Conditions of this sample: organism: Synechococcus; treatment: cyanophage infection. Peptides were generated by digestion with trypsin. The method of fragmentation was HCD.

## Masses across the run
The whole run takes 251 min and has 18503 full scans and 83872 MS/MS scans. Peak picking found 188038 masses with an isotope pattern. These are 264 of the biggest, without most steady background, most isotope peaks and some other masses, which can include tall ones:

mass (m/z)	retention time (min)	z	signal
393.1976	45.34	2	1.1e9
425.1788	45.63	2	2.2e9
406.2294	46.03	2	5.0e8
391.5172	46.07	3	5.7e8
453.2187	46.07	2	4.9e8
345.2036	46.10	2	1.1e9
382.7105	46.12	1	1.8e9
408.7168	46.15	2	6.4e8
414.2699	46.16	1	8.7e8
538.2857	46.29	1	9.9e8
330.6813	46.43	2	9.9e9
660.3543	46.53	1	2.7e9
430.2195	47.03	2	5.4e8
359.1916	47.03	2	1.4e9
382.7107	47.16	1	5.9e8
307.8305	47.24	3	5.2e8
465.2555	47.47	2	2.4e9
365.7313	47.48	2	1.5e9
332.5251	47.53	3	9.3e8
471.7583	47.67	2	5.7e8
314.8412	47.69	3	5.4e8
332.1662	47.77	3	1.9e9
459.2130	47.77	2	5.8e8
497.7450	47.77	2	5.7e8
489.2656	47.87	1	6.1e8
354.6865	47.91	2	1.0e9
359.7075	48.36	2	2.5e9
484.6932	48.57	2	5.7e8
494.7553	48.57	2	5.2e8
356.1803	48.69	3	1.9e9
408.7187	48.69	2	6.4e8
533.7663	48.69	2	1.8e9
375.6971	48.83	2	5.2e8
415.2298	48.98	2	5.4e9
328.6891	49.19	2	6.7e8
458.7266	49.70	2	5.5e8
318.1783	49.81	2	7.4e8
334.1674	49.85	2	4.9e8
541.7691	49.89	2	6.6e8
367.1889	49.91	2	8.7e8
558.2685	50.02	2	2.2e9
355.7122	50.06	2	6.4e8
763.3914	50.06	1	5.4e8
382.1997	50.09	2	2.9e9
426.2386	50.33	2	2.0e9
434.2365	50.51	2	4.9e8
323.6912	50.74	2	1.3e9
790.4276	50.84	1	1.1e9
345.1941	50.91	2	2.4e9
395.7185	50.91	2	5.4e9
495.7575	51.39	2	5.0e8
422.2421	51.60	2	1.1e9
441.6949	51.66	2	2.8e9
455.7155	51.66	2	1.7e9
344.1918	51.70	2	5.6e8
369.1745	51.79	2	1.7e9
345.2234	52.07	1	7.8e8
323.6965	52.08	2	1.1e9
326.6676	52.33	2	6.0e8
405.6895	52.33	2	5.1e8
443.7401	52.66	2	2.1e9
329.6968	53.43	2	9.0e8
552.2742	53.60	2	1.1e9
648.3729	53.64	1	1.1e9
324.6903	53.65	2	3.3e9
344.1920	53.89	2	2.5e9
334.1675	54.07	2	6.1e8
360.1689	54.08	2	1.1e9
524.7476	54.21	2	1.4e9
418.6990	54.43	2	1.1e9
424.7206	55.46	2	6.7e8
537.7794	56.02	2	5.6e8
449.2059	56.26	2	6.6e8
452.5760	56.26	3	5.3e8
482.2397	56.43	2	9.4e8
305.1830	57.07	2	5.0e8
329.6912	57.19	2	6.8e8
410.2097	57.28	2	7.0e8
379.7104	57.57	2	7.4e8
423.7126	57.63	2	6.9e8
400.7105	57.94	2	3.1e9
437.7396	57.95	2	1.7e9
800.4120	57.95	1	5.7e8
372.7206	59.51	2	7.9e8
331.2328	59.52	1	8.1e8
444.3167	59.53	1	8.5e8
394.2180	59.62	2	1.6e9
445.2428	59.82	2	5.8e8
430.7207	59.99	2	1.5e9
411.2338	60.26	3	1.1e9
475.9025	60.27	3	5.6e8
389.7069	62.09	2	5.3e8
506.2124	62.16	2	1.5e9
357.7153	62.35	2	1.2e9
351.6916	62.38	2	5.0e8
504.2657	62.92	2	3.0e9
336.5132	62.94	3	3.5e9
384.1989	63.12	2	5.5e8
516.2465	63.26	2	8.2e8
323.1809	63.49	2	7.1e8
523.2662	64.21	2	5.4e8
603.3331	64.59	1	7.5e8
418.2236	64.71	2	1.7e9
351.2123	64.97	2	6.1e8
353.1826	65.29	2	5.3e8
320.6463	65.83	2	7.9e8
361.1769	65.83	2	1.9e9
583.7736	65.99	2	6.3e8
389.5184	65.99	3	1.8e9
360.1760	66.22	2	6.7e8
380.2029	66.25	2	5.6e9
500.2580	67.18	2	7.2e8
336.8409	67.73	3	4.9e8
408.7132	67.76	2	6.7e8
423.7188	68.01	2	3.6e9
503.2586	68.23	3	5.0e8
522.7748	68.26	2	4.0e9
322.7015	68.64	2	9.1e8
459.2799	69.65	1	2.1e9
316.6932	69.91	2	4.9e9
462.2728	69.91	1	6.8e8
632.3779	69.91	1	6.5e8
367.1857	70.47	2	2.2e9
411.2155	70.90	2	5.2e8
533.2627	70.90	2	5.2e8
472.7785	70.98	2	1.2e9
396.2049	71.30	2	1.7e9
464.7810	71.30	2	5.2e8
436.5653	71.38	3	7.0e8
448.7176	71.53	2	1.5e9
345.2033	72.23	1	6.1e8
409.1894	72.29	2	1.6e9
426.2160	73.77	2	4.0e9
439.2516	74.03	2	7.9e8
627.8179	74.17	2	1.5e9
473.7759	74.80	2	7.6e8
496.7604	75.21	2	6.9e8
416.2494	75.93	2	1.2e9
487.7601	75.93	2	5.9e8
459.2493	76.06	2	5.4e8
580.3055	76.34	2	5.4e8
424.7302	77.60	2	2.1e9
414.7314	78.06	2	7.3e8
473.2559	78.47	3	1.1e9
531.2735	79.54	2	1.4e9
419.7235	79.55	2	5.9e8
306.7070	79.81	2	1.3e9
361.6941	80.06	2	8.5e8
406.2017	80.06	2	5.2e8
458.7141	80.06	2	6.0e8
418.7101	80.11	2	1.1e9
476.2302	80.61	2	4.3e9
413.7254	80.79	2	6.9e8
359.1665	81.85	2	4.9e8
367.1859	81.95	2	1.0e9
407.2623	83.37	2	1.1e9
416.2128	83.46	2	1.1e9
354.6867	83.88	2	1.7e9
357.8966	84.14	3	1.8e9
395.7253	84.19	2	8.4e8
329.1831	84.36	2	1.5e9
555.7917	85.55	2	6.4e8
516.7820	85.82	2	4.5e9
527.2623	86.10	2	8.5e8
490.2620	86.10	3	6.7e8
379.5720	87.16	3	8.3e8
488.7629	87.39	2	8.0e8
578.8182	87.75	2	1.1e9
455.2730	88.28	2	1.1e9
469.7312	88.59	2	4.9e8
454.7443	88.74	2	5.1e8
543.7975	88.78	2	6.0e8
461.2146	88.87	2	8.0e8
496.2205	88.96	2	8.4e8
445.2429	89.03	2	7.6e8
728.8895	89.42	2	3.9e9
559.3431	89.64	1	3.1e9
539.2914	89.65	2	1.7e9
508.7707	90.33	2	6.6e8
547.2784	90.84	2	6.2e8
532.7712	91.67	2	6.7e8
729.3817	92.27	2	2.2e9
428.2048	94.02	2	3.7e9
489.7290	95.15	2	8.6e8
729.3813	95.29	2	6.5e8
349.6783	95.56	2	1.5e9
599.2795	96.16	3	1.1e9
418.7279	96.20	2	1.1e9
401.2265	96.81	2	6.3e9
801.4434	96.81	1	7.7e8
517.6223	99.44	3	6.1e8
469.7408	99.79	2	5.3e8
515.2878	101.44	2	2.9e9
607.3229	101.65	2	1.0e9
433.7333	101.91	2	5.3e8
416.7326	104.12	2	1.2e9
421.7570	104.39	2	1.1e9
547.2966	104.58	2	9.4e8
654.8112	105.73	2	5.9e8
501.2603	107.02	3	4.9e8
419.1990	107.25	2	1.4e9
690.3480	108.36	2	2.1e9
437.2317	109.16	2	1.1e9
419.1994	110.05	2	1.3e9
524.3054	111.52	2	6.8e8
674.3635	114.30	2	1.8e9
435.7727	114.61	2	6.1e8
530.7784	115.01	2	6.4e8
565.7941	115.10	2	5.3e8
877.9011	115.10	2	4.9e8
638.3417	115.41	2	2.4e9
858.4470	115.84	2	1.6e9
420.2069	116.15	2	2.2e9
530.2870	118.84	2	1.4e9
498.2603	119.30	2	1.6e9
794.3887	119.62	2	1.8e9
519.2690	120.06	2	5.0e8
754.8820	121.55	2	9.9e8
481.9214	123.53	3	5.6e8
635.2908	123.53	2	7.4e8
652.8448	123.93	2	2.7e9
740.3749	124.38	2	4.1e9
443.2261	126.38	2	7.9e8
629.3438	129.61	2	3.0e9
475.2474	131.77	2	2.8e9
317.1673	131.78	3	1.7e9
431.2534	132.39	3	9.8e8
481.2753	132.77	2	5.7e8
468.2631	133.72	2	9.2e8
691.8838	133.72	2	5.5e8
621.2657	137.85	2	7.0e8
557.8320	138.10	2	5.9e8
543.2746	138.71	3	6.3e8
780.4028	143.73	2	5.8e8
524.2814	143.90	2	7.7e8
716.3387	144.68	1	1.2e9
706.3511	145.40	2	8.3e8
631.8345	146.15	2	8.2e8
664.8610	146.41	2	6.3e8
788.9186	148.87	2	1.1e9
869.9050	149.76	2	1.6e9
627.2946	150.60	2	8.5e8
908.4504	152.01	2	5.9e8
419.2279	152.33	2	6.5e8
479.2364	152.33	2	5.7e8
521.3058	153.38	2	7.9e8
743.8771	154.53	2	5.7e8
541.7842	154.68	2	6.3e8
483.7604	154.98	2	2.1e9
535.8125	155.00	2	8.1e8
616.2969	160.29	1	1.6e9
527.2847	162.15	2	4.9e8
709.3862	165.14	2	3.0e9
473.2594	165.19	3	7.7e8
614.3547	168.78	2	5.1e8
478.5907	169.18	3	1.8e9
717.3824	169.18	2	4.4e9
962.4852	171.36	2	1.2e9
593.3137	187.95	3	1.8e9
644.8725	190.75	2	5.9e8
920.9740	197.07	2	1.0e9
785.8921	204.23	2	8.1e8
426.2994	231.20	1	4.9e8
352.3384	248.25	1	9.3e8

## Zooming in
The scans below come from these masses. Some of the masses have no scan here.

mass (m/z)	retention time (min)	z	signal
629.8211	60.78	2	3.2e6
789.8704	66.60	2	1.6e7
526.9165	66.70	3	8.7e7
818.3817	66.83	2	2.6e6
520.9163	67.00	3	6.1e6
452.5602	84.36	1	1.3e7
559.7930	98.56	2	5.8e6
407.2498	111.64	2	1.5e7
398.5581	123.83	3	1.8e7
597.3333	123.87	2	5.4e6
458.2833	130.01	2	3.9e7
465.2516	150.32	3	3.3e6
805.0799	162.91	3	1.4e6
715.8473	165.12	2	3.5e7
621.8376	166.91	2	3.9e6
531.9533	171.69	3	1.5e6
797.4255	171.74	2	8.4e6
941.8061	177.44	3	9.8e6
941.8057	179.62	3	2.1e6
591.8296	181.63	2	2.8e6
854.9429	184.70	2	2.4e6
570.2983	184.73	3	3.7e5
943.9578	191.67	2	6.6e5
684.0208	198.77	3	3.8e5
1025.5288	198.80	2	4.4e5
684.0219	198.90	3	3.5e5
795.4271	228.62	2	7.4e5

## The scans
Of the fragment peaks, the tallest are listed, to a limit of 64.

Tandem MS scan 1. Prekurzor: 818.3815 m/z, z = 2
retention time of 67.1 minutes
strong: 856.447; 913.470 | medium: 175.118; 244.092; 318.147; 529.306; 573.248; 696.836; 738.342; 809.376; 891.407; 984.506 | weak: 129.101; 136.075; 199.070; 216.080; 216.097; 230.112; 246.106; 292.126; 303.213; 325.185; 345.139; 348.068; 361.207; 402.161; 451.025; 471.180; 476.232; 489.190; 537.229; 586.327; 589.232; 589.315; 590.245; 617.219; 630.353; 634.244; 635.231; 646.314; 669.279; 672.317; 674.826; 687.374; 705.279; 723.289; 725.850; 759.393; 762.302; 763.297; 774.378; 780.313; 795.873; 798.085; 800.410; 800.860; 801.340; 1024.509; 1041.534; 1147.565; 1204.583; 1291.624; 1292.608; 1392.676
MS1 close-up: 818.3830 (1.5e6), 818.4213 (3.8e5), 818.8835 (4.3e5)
Best candidate: (+57.02)-GETGSYQPETPEKR (prob. 45%) or GE(+57.02)TGSYQPETPEKR (prob. 25%) or something else (prob. 30%)
Fragment ions, assuming the first: y7 = 856.447 | y4 = 529.306 | parent-H2O++ = 809.376 | y12++ = 696.836 | y8 = 984.506 | b2 = 244.092 | y1 = 175.118 | y9 = 1147.565 | y12 = 1392.676 | y5 = 630.353 | a2 = 216.097 | y11 = 1291.624 | y2 = 303.213 | y6 = 759.393 | b7 = 780.313 | b3 = 345.139 | b6-H2O = 634.244 | y11++ = 646.314 | b5 = 489.190 | b5-H2O = 471.180 | internal YQ = 292.126 | b7-NH3 = 763.297 | b7-H2O = 762.302 | Imm-Y = 136.075 | b4 = 402.161 | internal TGS = 246.106

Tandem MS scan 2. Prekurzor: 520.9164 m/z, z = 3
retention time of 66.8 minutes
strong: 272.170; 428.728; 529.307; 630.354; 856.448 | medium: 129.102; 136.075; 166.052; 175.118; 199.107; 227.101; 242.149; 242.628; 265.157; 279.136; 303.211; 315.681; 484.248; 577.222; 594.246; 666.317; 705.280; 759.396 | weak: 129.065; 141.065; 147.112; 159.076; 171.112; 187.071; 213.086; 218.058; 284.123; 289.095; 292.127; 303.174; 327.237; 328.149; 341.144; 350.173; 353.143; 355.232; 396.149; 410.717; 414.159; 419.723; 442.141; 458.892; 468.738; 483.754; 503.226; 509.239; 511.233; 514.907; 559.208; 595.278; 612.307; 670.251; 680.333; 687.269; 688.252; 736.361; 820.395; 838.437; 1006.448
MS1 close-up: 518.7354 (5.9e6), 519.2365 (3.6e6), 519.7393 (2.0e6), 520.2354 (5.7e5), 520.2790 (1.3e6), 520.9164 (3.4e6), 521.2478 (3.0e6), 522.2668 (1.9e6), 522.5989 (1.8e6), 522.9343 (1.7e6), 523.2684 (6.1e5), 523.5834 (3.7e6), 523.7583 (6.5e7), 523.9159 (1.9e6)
Best candidate: GET(-18.01)GSYQPETPEKR (prob. 45%) or GETGS(-18.01)YQPETPEKR (prob. 35%) or something else (prob. 20%)
Fragment ions, assuming the first: y4 = 529.307 | y7 = 856.448 | y7++ = 428.728 | y5 = 630.354 | b7 = 705.280 | y8-NH3++ = 484.248 | y1 = 175.118 | y4++ = 265.157 | internal PE = 227.101 | b6 = 577.222 | y2 = 303.211 | Imm-Y = 136.075 | y6 = 759.396 | y5++ = 315.681 | internal TP = 199.107 | internal T(-18.01)G = 141.065 | internal PET = 328.149 | y7-H2O++ = 419.723 | b6-H2O = 559.208 | b7-H2O = 687.269 | b5 = 414.159 | y12+++ = 458.892 | parent-H2O+++ = 514.907 | internal YQ = 292.127 | internal TP-CO = 171.112 | internal ET(-18.01) = 213.086 | b2 = 187.071 | b7-NH3 = 688.252 | a2 = 159.076 | y8-H2O++ = 483.754 | y7-H2O = 838.437 | b5-H2O = 396.149

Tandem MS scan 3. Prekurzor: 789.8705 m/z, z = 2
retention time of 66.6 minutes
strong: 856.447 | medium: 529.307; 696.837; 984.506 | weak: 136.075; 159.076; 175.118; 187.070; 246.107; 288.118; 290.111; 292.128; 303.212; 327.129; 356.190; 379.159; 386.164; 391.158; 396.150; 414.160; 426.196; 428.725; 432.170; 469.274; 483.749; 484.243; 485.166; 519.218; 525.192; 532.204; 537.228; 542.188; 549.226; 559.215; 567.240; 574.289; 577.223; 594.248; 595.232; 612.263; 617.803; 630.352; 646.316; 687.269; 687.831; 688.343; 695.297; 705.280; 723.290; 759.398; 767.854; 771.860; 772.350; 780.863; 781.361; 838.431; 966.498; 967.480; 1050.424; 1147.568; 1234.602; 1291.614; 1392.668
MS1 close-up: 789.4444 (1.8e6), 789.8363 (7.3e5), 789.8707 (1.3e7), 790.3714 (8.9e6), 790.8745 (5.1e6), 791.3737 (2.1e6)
Best candidate: GETGSYQPETPEKR (prob. 99%)
Fragment ions: y7 = 856.447 | y8 = 984.506 | y4 = 529.307 | y12++ = 696.837 | parent-NH3++ = 781.361 | parent-H2O++ = 780.863 | y9 = 1147.568 | b7-H2O = 705.280 | y5 = 630.352 | b7 = 723.290 | y2 = 303.212 | b6-H2O = 577.223 | y11++ = 646.316 | y1 = 175.118 | b5 = 432.170 | b2 = 187.070 | b6 = 595.232 | y8-NH3++ = 484.243 | y11 = 1291.614 | y8-NH3 = 967.480 | b5-H2O = 414.160 | y6 = 759.398 | y10++ = 617.803 | y7++ = 428.725 | y9++ = 574.289 | internal YQ = 292.128 | a2 = 159.076 | y10 = 1234.602 | b3 = 288.118 | b4-H2O = 327.129 | b10 = 1050.424 | y12-H2O++ = 687.831 | Imm-Y = 136.075 | internal TGS = 246.107 | a7 = 695.297 | a6 = 567.240 | y7-H2O = 838.431 | y8-H2O = 966.498 | y8-H2O++ = 483.749 | internal SYQ = 379.159 | y12 = 1392.668

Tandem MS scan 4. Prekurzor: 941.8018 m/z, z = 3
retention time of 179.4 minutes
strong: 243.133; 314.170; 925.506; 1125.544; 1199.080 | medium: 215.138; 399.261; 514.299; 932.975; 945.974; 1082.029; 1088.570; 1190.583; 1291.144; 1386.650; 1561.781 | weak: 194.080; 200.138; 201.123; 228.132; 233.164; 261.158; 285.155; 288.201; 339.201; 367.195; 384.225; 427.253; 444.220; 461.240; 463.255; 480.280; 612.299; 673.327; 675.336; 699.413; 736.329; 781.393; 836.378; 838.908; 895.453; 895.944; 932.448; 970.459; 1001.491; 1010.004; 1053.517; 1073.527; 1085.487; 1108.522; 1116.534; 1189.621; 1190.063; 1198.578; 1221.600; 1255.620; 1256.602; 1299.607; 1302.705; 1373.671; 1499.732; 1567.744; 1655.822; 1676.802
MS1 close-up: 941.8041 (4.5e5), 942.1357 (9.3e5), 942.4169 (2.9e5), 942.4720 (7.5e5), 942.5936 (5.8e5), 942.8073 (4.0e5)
Best candidate: IEAIFSGSQTLN(+0.98)GSDLTYPEGKPELR (prob. 99%)
Fragment ions: b3 = 314.170 | y22++ = 1199.080 | y8 = 925.506 | y21++ = 1125.544 | b2 = 243.133 | y20++ = 1082.029 | y4 = 514.299 | a2 = 215.138 | a4 = 399.261 | y24++ = 1291.144 | y17++ = 945.974 | y9 = 1088.570 | y14 = 1561.781 | internal EAIF = 461.240 | b4 = 427.253 | y23++ = 1255.620 | y19++ = 1053.517 | y10 = 1189.621 | y15++ = 838.908 | y2 = 288.201 | y6 = 699.413 | y14++ = 781.393 | y8++ = 463.255 | y15 = 1676.802 | y22-H2O++ = 1190.063 | y16++ = 895.453 | y11 = 1302.705 | y21-H2O++ = 1116.534 | y18++ = 1010.004 | internal IF-CO = 233.164 | y18-NH3++ = 1001.491 | internal IF = 261.158

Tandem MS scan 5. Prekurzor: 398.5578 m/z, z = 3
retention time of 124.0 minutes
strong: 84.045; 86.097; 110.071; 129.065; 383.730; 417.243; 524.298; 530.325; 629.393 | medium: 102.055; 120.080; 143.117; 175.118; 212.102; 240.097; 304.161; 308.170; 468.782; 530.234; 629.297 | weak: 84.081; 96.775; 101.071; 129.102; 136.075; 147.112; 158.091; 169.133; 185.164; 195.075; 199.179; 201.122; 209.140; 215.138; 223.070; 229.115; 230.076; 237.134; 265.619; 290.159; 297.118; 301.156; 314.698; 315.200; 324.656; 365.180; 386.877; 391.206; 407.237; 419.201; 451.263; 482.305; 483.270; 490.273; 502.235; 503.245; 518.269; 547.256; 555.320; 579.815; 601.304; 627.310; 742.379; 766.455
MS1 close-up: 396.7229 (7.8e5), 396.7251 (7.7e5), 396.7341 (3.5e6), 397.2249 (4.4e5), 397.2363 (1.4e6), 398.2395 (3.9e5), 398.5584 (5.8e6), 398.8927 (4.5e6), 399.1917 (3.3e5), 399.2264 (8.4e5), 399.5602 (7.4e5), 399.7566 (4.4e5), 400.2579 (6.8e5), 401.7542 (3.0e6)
Best candidate: EQGIHVLLER (prob. 99%)
Fragment ions: Imm-E-H2O = 84.045 | Imm-L/I = 86.097 | y4 = 530.325 | y6++ = 383.730 | y3 = 417.243 | y5 = 629.393 | y9-NH3++ = 524.298 | Imm-H = 110.071 | y1 = 175.118 | y8++ = 468.782 | b2-H2O = 240.097 | internal GIH = 308.170 | y2 = 304.161 | a1 = 102.055 | y6 = 766.455 | internal HV = 237.134 | internal HV-CO = 209.140 | internal GIHV = 407.237 | Imm-Q = 101.071 | y1-NH3 = 158.091 | y5++ = 315.200 | b3-H2O = 297.118 | b5-H2O = 547.256

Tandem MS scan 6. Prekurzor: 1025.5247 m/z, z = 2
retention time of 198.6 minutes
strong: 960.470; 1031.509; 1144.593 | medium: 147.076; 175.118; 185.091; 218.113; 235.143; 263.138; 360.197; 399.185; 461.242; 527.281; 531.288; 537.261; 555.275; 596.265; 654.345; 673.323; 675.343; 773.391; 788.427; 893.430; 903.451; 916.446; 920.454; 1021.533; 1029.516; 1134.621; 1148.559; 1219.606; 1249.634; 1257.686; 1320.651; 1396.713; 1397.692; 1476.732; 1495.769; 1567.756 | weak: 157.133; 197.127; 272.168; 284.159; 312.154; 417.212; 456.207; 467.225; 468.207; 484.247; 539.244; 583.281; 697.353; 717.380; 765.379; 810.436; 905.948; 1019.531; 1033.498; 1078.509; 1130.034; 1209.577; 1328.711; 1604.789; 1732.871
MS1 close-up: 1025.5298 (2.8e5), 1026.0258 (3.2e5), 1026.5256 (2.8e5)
Best candidate: SPVDGVVFDLKPTATGFTAQ (prob. 99%)
Fragment ions: b6 = 555.275 | y14 = 1495.769 | y13 = 1396.713 | b7 = 654.345 | y9 = 893.430 | a6 = 527.281 | y12 = 1249.634 | b4 = 399.185 | y1 = 147.076 | b9 = 916.446 | y2 = 218.113 | y11 = 1134.621 | y10 = 1021.533 | b10 = 1029.516 | b2 = 185.091 | b6-H2O = 537.261 | b5 = 456.207 | internal PVD = 312.154 | b3 = 284.159

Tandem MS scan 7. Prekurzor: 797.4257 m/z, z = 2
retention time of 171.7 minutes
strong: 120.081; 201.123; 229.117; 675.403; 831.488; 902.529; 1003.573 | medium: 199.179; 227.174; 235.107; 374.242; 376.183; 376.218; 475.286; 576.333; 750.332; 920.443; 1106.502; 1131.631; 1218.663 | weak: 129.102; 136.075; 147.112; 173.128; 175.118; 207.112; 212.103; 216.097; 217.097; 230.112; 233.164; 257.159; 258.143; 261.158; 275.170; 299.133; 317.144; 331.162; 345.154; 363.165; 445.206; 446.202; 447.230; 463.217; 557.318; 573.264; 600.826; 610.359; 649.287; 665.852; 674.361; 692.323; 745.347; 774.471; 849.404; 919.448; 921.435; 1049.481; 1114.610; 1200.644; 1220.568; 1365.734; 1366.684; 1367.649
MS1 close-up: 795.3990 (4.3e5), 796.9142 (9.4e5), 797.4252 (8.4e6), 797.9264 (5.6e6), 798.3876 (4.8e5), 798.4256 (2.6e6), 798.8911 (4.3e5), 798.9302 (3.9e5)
Best candidate: DIFSQTAGVVTVTQK (prob. 99%)
Fragment ions: y8 = 831.488 | y10 = 1003.573 | Imm-F = 120.081 | b2 = 229.117 | a2 = 201.123 | y9 = 902.529 | y6 = 675.403 | y3 = 376.218 | y5 = 576.333 | y12 = 1218.663 | b3 = 376.183 | y11 = 1131.631 | y4 = 475.286 | internal FS = 235.107 | internal FSQ = 363.165 | y7 = 774.471 | internal QT = 230.112 | b6 = 692.323 | y13-H2O++ = 674.361 | b4 = 463.217 | y13 = 1365.734 | y11-NH3 = 1114.610 | internal FSQ-H2O = 345.154 | y1 = 147.112 | y11-H2O++ = 557.318 | y1-H2O = 129.102 | internal SQ = 216.097 | y2 = 275.170 | b7-H2O = 745.347 | internal IF-CO = 233.164 | b4-H2O = 445.206 | internal IF = 261.158 | internal SQT = 317.144 | y2-NH3 = 258.143 | internal FS-CO = 207.112 | internal SQT-H2O = 299.133 | y12-H2O++ = 600.826 | y2-H2O = 257.159 | internal FS-H2O = 217.097 | internal QT-H2O = 212.103 | b9 = 919.448 | b5-H2O = 573.264

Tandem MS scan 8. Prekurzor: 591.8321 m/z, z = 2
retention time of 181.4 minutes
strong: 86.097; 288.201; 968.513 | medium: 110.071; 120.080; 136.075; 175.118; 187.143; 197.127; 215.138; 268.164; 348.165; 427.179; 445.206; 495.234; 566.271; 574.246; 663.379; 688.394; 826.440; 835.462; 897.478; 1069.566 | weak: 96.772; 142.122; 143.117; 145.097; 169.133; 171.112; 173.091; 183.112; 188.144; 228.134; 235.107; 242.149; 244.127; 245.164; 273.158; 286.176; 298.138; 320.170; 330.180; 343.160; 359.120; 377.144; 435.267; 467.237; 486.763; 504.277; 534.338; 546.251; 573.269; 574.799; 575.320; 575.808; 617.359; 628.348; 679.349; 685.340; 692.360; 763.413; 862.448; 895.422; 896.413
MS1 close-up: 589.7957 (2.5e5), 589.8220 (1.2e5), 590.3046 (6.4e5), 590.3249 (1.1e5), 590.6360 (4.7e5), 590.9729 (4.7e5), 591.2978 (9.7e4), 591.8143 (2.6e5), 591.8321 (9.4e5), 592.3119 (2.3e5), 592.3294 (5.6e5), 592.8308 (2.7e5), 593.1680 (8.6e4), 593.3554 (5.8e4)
Best candidate: ITAAYEVFLR (prob. 90%)
Fragment ions: Imm-L/I = 86.097 | y2 = 288.201 | y8 = 968.513 | a2 = 187.143 | Imm-F = 120.080 | y6 = 826.440 | y7 = 897.478 | b2-H2O = 197.127 | Imm-Y = 136.075 | b2 = 215.138 | b3-H2O = 268.164 | y5 = 663.379 | y9 = 1069.566 | y1 = 175.118 | y4 = 534.338 | internal TA = 173.091 | y3 = 435.267 | internal TAA = 244.127 | internal TA-CO = 145.097 | internal AY = 235.107 | b3 = 286.176

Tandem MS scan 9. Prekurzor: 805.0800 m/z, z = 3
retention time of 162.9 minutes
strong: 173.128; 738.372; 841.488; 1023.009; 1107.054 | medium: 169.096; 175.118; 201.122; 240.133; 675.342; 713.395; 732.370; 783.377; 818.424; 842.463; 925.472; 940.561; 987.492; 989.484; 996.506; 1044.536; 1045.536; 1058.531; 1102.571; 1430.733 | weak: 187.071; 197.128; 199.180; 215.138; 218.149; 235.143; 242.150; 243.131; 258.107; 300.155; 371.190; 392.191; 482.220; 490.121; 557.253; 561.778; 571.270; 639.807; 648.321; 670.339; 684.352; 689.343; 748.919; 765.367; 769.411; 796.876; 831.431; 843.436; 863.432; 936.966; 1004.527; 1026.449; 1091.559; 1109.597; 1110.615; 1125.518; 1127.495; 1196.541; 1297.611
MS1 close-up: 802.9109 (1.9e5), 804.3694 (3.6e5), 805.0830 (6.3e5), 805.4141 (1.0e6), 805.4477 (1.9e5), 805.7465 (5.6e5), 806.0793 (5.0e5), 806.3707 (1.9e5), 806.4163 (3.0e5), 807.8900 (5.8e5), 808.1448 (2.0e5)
Best candidate: SIPAATFTH(+57.02)PEISSVGLTEAEAK (prob. 70%) or something else (prob. 30%)
Fragment ions: y21+++ = 738.372 | y21++ = 1107.054 | y19++ = 1023.009 | a2 = 173.128 | y20++ = 1058.531 | y18++ = 987.492 | y8 = 818.424 | y14 = 1430.733 | b2 = 201.122 | internal PAA = 240.133 | y17++ = 936.966 | y2 = 218.149 | y6 = 648.321 | y11 = 1091.559 | y16++ = 863.432 | y10 = 1004.527

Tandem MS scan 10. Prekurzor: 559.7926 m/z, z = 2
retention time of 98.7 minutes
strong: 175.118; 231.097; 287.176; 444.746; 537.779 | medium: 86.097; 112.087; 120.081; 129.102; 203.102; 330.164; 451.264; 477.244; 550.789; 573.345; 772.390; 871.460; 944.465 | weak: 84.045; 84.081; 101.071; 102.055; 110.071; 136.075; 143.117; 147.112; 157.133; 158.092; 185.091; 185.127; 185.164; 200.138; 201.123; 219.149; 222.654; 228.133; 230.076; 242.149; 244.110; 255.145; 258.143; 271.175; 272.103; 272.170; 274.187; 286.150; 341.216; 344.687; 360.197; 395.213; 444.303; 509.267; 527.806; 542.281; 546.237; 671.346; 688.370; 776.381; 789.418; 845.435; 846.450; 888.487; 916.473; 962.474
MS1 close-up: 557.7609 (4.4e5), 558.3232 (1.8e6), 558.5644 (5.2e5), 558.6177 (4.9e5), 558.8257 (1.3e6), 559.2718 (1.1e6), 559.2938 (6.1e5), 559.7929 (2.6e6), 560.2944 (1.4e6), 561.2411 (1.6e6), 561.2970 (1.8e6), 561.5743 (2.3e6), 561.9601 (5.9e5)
Best candidate: TEVTDELRR (prob. 99%)
Fragment ions: y1 = 175.118 | b2 = 231.097 | y7++ = 444.746 | y4++ = 287.176 | Imm-L/I = 86.097 | a2 = 203.102 | y6-NH3 = 772.390 | parent-H2O++ = 550.789 | y4 = 573.345 | y7-NH3 = 871.460 | b8 = 944.465 | b3 = 330.164 | Imm-R-NH3 = 112.087 | y5-NH3 = 671.346 | y6 = 789.418 | y8++ = 509.267 | y3 = 444.303 | y6++ = 395.213 | Imm-E-H2O = 84.045 | internal VT = 201.123 | y1-NH3 = 158.092 | y7 = 888.487 | y5 = 688.370 | a8 = 916.473 | b5 = 546.237 | y5++ = 344.687 | Imm-E = 102.055

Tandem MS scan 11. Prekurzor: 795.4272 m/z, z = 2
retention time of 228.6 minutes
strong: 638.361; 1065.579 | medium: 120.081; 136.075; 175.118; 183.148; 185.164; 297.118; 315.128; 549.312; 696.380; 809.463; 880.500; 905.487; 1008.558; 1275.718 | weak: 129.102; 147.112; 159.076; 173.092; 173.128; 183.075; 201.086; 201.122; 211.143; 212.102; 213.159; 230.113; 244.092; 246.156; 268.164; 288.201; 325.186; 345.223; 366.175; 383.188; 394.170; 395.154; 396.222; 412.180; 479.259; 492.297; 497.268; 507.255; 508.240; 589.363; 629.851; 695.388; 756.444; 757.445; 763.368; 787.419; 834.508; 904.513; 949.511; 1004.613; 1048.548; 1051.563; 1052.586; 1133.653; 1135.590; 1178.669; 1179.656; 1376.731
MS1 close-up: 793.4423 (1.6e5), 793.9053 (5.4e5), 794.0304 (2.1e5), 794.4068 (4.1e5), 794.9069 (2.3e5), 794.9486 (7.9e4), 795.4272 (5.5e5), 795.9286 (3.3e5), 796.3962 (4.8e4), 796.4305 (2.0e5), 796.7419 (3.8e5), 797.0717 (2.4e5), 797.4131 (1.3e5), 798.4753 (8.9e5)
Best candidate: EANPLGQALFGFVAR (prob. 99%)
Fragment ions: y10 = 1065.579 | y12++ = 638.361 | y8 = 880.500 | y12 = 1275.718 | y6 = 696.380 | y7 = 809.463 | y5 = 549.312 | y9 = 1008.558 | b3-H2O = 297.118 | y1 = 175.118 | Imm-F = 120.081 | internal PL-CO = 183.148 | b3 = 315.128 | y11 = 1178.669 | b4-H2O = 394.170 | y3 = 345.223 | b2-H2O = 183.075 | b2 = 201.086 | internal ANPL = 396.222 | internal PL = 211.143 | b4 = 412.180 | b8-H2O = 763.368 | y2 = 246.156 | internal NPL = 325.186 | y10-NH3 = 1048.548 | internal NP = 212.102 | y12-NH3++ = 629.851 | y13++ = 695.388 | b5-NH3 = 508.240 | a2 = 173.092 | b5-H2O = 507.255 | b4-NH3 = 395.154 | internal PLG = 268.164

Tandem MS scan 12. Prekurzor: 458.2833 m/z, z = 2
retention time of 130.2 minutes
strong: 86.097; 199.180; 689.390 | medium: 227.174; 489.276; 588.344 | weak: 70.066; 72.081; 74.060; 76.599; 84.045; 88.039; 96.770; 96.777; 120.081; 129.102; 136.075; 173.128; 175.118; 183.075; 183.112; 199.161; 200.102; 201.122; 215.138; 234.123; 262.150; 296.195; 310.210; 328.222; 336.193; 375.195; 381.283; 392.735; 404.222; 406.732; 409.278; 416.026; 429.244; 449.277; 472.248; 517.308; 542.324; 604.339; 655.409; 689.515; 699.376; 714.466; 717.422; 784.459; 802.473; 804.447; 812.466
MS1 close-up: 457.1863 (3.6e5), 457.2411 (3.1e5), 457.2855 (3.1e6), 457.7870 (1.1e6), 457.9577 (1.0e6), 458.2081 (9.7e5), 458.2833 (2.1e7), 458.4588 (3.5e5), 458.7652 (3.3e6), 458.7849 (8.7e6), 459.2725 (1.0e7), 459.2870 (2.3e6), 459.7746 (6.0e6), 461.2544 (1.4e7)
Best candidate: LLTVNLSR (prob. 99%)
Fragment ions: Imm-L/I = 86.097 | y6 = 689.390 | a2 = 199.180 | y4 = 489.276 | b2 = 227.174 | y5 = 588.344 | internal TV-CO = 173.128 | internal TV = 201.122 | y7 = 802.473 | y7-H2O++ = 392.735 | parent-H2O++ = 449.277 | y1 = 175.118 | Imm-V = 72.081 | b3-H2O = 310.210 | b3 = 328.222 | y7-H2O = 784.459 | y2 = 262.150 | Imm-T = 74.060 | internal TV-H2O = 183.112 | internal LT = 215.138 | y6-H2O++ = 336.193 | y4-NH3 = 472.248 | b4-H2O = 409.278

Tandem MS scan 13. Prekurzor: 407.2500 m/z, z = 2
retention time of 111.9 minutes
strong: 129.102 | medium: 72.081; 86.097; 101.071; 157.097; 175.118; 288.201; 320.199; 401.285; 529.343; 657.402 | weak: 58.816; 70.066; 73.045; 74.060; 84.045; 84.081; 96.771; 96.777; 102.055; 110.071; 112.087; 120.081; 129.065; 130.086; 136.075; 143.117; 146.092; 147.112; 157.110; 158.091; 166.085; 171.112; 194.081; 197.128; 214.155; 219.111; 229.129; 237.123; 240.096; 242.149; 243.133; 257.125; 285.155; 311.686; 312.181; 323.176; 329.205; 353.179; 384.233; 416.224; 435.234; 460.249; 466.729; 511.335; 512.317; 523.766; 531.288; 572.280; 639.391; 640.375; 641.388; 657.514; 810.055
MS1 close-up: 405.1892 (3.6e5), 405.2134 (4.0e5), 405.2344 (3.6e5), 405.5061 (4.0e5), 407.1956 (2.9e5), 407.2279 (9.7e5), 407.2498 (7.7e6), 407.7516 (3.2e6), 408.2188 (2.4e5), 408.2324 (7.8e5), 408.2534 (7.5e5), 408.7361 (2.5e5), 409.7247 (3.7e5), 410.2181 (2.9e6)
Best candidate: GVQQLLR (prob. 99%)
Fragment ions: a2 = 129.102 | Imm-L/I = 86.097 | y5 = 657.402 | b2 = 157.097 | y1 = 175.118 | y4 = 529.343 | Imm-Q = 101.071 | Imm-V = 72.081 | y2 = 288.201 | y3 = 401.285 | y5-NH3 = 640.375 | Imm-Q-NH3 = 84.045 | internal QL = 242.149 | y5++ = 329.205 | b3 = 285.155 | internal QL-CO = 214.155 | y4-NH3 = 512.317 | y4-H2O = 511.335 | internal QQ = 257.125 | Imm-R-NH3 = 112.087 | y1-NH3 = 158.091 | internal QQ-CO = 229.129 | y1-H2O = 157.110

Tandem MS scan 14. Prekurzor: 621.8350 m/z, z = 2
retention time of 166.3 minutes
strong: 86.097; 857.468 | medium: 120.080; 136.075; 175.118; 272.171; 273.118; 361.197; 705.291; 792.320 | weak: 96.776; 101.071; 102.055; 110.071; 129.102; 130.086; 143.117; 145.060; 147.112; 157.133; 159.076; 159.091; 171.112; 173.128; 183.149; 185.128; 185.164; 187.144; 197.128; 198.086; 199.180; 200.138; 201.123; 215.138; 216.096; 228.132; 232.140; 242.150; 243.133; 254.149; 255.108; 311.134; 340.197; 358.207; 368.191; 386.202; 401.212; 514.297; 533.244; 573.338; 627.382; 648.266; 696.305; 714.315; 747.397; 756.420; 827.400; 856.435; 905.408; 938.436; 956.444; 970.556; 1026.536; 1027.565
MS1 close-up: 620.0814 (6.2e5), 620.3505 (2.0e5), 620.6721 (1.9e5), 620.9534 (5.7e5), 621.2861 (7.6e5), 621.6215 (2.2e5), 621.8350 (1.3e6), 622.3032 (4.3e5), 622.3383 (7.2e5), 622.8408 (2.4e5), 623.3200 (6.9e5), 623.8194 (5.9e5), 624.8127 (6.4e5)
Best candidate: GSAGITELLEPR (prob. 99%)
Fragment ions: Imm-L/I = 86.097 | y7 = 857.468 | y2 = 272.171 | y1 = 175.118 | b4 = 273.118 | y6 = 756.420 | a5 = 358.207 | Imm-E = 102.055 | y5 = 627.382 | y9 = 1027.565 | internal GI-CO = 143.117 | internal IT = 215.138 | y4 = 514.297 | y3 = 401.212 | b3-H2O = 198.086 | internal IT-CO = 187.144 | internal GI = 171.112 | y8 = 970.556 | internal IT-H2O = 197.128 | b4-H2O = 255.108 | b5-H2O = 368.191 | b2 = 145.060 | internal AGI = 242.150 | b3 = 216.096 | internal SA = 159.076 | internal EL = 243.133 | b5 = 386.202

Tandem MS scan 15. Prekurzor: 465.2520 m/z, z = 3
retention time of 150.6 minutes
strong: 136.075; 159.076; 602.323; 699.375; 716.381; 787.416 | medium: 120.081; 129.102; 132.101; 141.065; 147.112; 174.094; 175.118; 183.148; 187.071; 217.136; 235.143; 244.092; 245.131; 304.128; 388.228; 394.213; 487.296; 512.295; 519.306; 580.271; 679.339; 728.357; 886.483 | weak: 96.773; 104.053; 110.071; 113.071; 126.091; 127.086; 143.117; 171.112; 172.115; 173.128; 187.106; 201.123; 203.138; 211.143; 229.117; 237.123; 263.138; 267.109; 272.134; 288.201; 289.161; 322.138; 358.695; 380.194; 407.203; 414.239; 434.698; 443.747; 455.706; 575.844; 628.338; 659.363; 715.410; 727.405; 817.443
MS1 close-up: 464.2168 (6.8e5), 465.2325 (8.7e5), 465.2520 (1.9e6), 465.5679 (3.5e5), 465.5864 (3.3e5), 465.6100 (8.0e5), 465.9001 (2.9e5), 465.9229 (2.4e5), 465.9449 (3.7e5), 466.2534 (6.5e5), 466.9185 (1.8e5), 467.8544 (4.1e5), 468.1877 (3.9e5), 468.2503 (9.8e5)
Best candidate: EHLAEVLDVVNR (prob. 99%)
Fragment ions: y5 = 602.323 | y3 = 388.228 | b6 = 679.339 | b5 = 580.271 | y4 = 487.296 | y1 = 175.118 | b2 = 267.109 | y2 = 289.161 | b3 = 380.194 | Imm-H = 110.071 | y6 = 715.410 | y2-NH3 = 272.134

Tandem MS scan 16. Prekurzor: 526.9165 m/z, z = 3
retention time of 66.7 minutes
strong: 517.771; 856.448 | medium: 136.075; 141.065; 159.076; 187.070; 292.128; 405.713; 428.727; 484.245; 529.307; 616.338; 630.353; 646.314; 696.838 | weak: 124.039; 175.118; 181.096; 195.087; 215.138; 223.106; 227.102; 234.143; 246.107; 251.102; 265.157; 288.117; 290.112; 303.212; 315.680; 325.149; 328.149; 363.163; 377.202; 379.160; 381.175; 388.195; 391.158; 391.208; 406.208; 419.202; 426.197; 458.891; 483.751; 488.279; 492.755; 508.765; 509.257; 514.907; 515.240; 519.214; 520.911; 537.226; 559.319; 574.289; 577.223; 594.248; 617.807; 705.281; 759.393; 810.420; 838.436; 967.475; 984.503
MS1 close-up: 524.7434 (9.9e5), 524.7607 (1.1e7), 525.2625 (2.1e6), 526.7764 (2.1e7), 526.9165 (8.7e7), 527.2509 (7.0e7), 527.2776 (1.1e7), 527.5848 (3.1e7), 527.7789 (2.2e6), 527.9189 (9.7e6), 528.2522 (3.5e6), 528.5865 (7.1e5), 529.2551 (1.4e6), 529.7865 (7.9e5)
Same neutral mass as scan 3, in a different charge state and at about the same time. Recurring here: scan 3's y6, y7, y7++, y8, y9++, y10++, y11++ and y12++.
Best candidate: GETGSYQPETPEKR (prob. 99%)
Fragment ions: y7 = 856.448 | a2 = 159.076 | y7++ = 428.727 | b2 = 187.070 | y4 = 529.307 | y12++ = 696.838 | y5 = 630.353 | Imm-Y = 136.075 | y8-NH3++ = 484.245 | y11++ = 646.314 | internal YQ = 292.128 | y2 = 303.212 | y1 = 175.118 | y8-H2O++ = 483.751 | y4++ = 265.157 | y10++ = 617.807 | y5++ = 315.680 | b7-H2O = 705.281 | internal PE = 227.102 | parent-H2O+++ = 520.911 | internal SY-CO = 223.106 | y6 = 759.393 | internal SYQ = 379.160 | y8 = 984.503 | internal PET = 328.149 | b6-H2O = 577.223 | y9++ = 574.289 | internal SY = 251.102 | internal TGS = 246.107 | y8++ = 492.755 | y7-H2O = 838.436 | y8-NH3 = 967.475 | b3 = 288.117
Probably mixed in: EIGHGALAER (2+, m/z 526.78): y4 = 488.279 | y5 = 559.319 | y6 = 616.338 | y8 = 810.420

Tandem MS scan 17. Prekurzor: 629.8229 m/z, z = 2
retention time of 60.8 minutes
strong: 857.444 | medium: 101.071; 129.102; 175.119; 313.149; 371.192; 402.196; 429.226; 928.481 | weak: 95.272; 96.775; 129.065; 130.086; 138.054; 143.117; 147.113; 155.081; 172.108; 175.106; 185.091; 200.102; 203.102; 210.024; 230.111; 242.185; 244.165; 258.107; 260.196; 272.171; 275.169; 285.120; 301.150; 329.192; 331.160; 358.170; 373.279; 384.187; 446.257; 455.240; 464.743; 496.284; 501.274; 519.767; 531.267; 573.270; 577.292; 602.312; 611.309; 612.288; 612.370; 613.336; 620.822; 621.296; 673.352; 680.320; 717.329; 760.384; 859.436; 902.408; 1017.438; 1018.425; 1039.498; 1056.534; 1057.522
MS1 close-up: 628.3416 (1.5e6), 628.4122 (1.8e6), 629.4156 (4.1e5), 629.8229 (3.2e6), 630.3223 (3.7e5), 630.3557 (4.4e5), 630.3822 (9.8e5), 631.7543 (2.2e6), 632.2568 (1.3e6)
Best candidate: TTQAPSATATGPR (prob. 99%)
Fragment ions: y9 = 857.444 | Imm-Q = 101.071 | y10 = 928.481 | b4 = 402.196 | b3-H2O = 313.149 | y9++ = 429.226 | y1 = 175.119 | b3 = 331.160 | y11-H2O++ = 519.767 | b2-H2O = 185.091 | internal QA = 200.102 | y11 = 1056.534 | b2 = 203.102 | internal TQ = 230.111 | internal QA-CO = 172.108 | parent-H2O++ = 620.822 | b4-H2O = 384.187 | internal TQA = 301.150 | y8 = 760.384 | a2 = 175.106 | y2 = 272.171 | y7 = 673.352 | y10++ = 464.743 | y11-NH3 = 1039.498 | y5 = 501.274 | y3 = 329.192 | internal GP = 155.081

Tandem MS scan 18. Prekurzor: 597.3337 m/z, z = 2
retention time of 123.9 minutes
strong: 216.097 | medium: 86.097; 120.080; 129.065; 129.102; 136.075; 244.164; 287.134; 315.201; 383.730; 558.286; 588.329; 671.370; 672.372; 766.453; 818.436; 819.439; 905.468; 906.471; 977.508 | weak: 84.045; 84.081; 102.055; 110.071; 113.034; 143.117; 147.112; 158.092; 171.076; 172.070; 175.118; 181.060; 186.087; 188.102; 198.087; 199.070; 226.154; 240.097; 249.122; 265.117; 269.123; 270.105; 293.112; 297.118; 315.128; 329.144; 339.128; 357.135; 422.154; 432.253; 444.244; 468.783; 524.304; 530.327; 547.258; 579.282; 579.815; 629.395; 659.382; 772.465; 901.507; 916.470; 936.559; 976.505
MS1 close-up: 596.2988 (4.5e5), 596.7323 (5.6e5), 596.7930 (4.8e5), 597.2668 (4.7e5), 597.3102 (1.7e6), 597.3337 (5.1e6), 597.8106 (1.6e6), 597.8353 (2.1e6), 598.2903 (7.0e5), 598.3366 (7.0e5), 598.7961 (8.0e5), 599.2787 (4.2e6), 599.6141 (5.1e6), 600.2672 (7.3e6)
Same neutral mass as scan 5, in a different charge state and at about the same time. The peaks in common include scan 5's y1, y4, y5, y5++, y6, y6++ and y8++.
Best candidate: EQGIHVLLER (prob. 99%)
Fragment ions: parent-H2O++ = 588.329 | a3 = 287.134 | y6 = 766.453 | Imm-L/I = 86.097 | y6++ = 383.730 | y5++ = 315.201 | b3 = 315.128 | y5 = 629.395 | y4 = 530.327 | y1 = 175.118 | y8 = 936.559 | y8++ = 468.783 | b3-H2O = 297.118 | b2-H2O = 240.097 | Imm-E-H2O = 84.045 | y1-NH3 = 158.092 | a1 = 102.055 | Imm-H = 110.071 | b5-H2O = 547.258 | y9-NH3++ = 524.304

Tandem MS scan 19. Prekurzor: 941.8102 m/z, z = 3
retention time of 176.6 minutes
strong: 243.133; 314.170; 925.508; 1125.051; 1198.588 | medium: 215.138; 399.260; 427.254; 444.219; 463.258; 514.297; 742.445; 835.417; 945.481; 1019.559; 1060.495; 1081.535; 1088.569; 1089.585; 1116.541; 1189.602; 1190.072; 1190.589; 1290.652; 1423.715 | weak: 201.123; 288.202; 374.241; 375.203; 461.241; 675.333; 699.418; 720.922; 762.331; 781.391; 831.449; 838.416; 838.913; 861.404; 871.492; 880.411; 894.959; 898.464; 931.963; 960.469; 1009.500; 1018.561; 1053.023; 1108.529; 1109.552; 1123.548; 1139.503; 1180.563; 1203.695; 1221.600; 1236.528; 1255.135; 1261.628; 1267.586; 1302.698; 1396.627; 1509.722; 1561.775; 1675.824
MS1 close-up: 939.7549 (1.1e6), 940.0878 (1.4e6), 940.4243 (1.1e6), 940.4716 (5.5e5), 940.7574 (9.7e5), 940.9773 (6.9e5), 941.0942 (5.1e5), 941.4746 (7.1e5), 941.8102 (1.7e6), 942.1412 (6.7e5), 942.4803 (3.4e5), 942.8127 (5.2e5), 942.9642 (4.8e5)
Best candidate: IEAIFSGSQTLNGSDLTYPEGKPELR picked at isotope +1 (prob. 99%)
Fragment ions: b3 = 314.170 | y22++ = 1198.588 | y8 = 925.508 | b2 = 243.133 | y21++ = 1125.051 | y20++ = 1081.535 | y4 = 514.297 | y24++ = 1290.652 | a4 = 399.260 | a2 = 215.138 | b4 = 427.254 | y9 = 1088.569 | y22-NH3++ = 1190.072 | y8++ = 463.258 | y17++ = 945.481 | y21-NH3++ = 1116.541 | internal EAIF = 461.241 | y23++ = 1255.135 | y15++ isotope = 838.913 | y19++ = 1053.023 | y6 = 699.418 | y15++ = 838.416 | y2 = 288.202 | y14 = 1561.775 | y11 = 1302.698 | y15 = 1675.824 | y16++ = 894.959 | y18++ = 1009.500 | b12 = 1261.628 | y14++ = 781.391

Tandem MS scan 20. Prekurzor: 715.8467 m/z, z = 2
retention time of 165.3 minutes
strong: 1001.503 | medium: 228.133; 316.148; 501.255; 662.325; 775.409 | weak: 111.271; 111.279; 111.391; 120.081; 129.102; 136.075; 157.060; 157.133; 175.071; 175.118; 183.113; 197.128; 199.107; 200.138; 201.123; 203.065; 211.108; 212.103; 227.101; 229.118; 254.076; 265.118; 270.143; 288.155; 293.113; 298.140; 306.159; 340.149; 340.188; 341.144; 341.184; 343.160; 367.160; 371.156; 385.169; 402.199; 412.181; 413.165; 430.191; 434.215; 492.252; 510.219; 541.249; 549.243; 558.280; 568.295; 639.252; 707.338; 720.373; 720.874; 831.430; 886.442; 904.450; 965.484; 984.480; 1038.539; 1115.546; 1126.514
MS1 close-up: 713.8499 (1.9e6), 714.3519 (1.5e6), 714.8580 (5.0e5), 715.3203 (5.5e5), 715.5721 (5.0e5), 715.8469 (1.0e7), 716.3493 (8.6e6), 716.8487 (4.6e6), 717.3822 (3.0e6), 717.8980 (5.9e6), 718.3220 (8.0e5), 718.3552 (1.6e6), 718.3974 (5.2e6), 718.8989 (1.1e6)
Best candidate: SDLNPELLDQMR (prob. 99%)
Fragment ions: y8 = 1001.503 | y8++ = 501.255 | internal LN = 228.133 | y6 = 775.409 | y5 = 662.325 | b3 = 316.148 | y4 = 549.243 | y9 = 1115.546 | b2 = 203.065 | b4 = 430.191 | y3 = 434.215 | y7 = 904.450 | y1 = 175.118 | internal PE = 227.101 | a2 = 175.071 | b4-H2O = 412.181 | internal LN-CO = 200.138 | internal DL-CO = 201.123 | a3 = 288.155 | b6-NH3 = 639.252 | internal DLN = 343.160 | internal PEL = 340.188 | b3-H2O = 298.140 | internal PE-CO = 199.107 | b4-NH3 = 413.165 | y8-H2O++ = 492.252 | y8-NH3 = 984.480 | y7-H2O = 886.442 | y9++ = 558.280 | y2 = 306.159 | internal DL = 229.118 | internal PELLD = 568.295 | a4 = 402.199 | internal NP = 212.103 | b5-NH3 = 510.219 | parent-NH3++ = 707.338 | internal NPE = 341.144

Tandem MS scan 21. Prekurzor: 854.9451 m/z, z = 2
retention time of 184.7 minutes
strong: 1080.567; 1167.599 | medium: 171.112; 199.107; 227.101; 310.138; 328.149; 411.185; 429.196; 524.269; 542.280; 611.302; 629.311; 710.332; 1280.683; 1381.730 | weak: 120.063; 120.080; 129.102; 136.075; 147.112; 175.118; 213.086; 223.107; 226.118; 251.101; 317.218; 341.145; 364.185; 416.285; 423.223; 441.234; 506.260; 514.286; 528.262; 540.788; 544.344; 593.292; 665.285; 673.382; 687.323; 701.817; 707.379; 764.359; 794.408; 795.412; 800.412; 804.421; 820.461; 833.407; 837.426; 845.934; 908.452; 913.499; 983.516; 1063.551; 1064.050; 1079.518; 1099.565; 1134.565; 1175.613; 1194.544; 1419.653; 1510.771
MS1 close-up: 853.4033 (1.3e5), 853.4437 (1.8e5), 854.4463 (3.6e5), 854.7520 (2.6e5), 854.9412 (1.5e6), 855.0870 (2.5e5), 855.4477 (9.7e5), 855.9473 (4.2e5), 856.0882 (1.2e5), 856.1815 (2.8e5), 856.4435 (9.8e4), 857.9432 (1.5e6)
Best candidate: TPETLSPYFEQVGLK (prob. 99%)
Fragment ions: y9 = 1080.567 | y10 = 1167.599 | b3 = 328.149 | b4 = 429.196 | b2 = 199.107 | y11 = 1280.683 | b5-H2O = 524.269 | b4-H2O = 411.185 | b3-H2O = 310.138 | y12 = 1381.730 | b6 = 629.311 | internal PE = 227.101 | b5 = 542.280 | a2 = 171.112 | b6-H2O = 611.302 | y3 = 317.218 | parent-H2O++ = 845.934 | a5 = 514.286 | y14++ = 804.421 | y13 = 1510.771 | Imm-Y = 136.075 | y14-H2O++ = 795.412 | y1-H2O = 129.102 | y4 = 416.285 | internal PETL = 441.234 | y5 = 544.344 | y1 = 147.112 | Imm-F = 120.080 | internal PYFEQV = 764.359 | y6 = 673.382 | y9++ = 540.788 | internal PETLS = 528.262 | y8 = 983.516 | y9-NH3 = 1063.551

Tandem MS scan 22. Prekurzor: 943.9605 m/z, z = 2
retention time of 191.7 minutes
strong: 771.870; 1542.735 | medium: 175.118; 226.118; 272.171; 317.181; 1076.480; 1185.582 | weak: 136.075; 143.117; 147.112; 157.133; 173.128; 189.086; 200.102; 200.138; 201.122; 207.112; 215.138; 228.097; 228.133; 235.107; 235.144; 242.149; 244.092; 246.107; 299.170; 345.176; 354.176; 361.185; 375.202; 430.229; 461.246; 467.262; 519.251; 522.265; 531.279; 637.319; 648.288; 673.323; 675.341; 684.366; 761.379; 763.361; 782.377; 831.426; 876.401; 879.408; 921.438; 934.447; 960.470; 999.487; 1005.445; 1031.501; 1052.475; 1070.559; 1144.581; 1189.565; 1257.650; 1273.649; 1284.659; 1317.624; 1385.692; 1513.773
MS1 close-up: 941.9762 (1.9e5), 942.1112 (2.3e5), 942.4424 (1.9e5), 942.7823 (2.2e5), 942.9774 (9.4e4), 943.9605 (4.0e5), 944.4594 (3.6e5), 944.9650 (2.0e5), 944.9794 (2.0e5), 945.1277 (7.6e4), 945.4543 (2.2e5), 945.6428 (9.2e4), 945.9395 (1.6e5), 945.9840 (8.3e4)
Best candidate: STGVPQQLAEDLESAGER (prob. 99%)
Fragment ions: y14++ = 771.870 | y14 = 1542.735 | y10 = 1076.480 | a4 = 317.181 | internal PQ = 226.118 | y1 = 175.118 | y9 = 1005.445 | b3 = 246.107 | y11 = 1189.565 | b3-H2O = 228.097 | y14-NH3++ = 763.361 | y12 = 1317.624 | b4 = 345.176 | internal PQQ = 354.176 | y5 = 519.251 | y8 = 876.401 | y7 = 761.379 | internal PQQL = 467.262 | y6 = 648.288 | y3 = 361.185 | b2 = 189.086 | internal QL = 242.149

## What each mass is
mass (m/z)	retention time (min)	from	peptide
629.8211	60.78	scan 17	TTQAPSATATGPR
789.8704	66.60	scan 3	GETGSYQPETPEKR
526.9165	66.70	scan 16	GETGSYQPETPEKR
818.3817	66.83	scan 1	(+57.02)-GETGSYQPETPEKR (only a guess)
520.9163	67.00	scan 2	GET(-18.01)GSYQPETPEKR (site uncertain)
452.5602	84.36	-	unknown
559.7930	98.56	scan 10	TEVTDELRR
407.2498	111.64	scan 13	GVQQLLR
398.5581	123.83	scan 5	EQGIHVLLER
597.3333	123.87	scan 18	EQGIHVLLER
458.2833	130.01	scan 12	LLTVNLSR
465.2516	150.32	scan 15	EHLAEVLDVVNR
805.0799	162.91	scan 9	SIPAATFTH(+57.02)PEISSVGLTEAEAK (uncertain)
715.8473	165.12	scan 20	SDLNPELLDQMR
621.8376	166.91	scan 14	GSAGITELLEPR
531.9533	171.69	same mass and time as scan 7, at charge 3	DIFSQTAGVVTVTQK
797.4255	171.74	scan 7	DIFSQTAGVVTVTQK
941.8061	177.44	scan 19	IEAIFSGSQTLNGSDLTYPEGKPELR picked at isotope +1
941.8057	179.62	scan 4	IEAIFSGSQTLN(+0.98)GSDLTYPEGKPELR
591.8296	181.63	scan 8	ITAAYEVFLR
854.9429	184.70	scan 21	TPETLSPYFEQVGLK
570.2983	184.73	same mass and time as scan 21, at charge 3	TPETLSPYFEQVGLK
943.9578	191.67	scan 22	STGVPQQLAEDLESAGER
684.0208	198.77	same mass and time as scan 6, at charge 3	SPVDGVVFDLKPTATGFTAQ
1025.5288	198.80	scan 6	SPVDGVVFDLKPTATGFTAQ
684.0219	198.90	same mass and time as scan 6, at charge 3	SPVDGVVFDLKPTATGFTAQ
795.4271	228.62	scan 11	EANPLGQALFGFVAR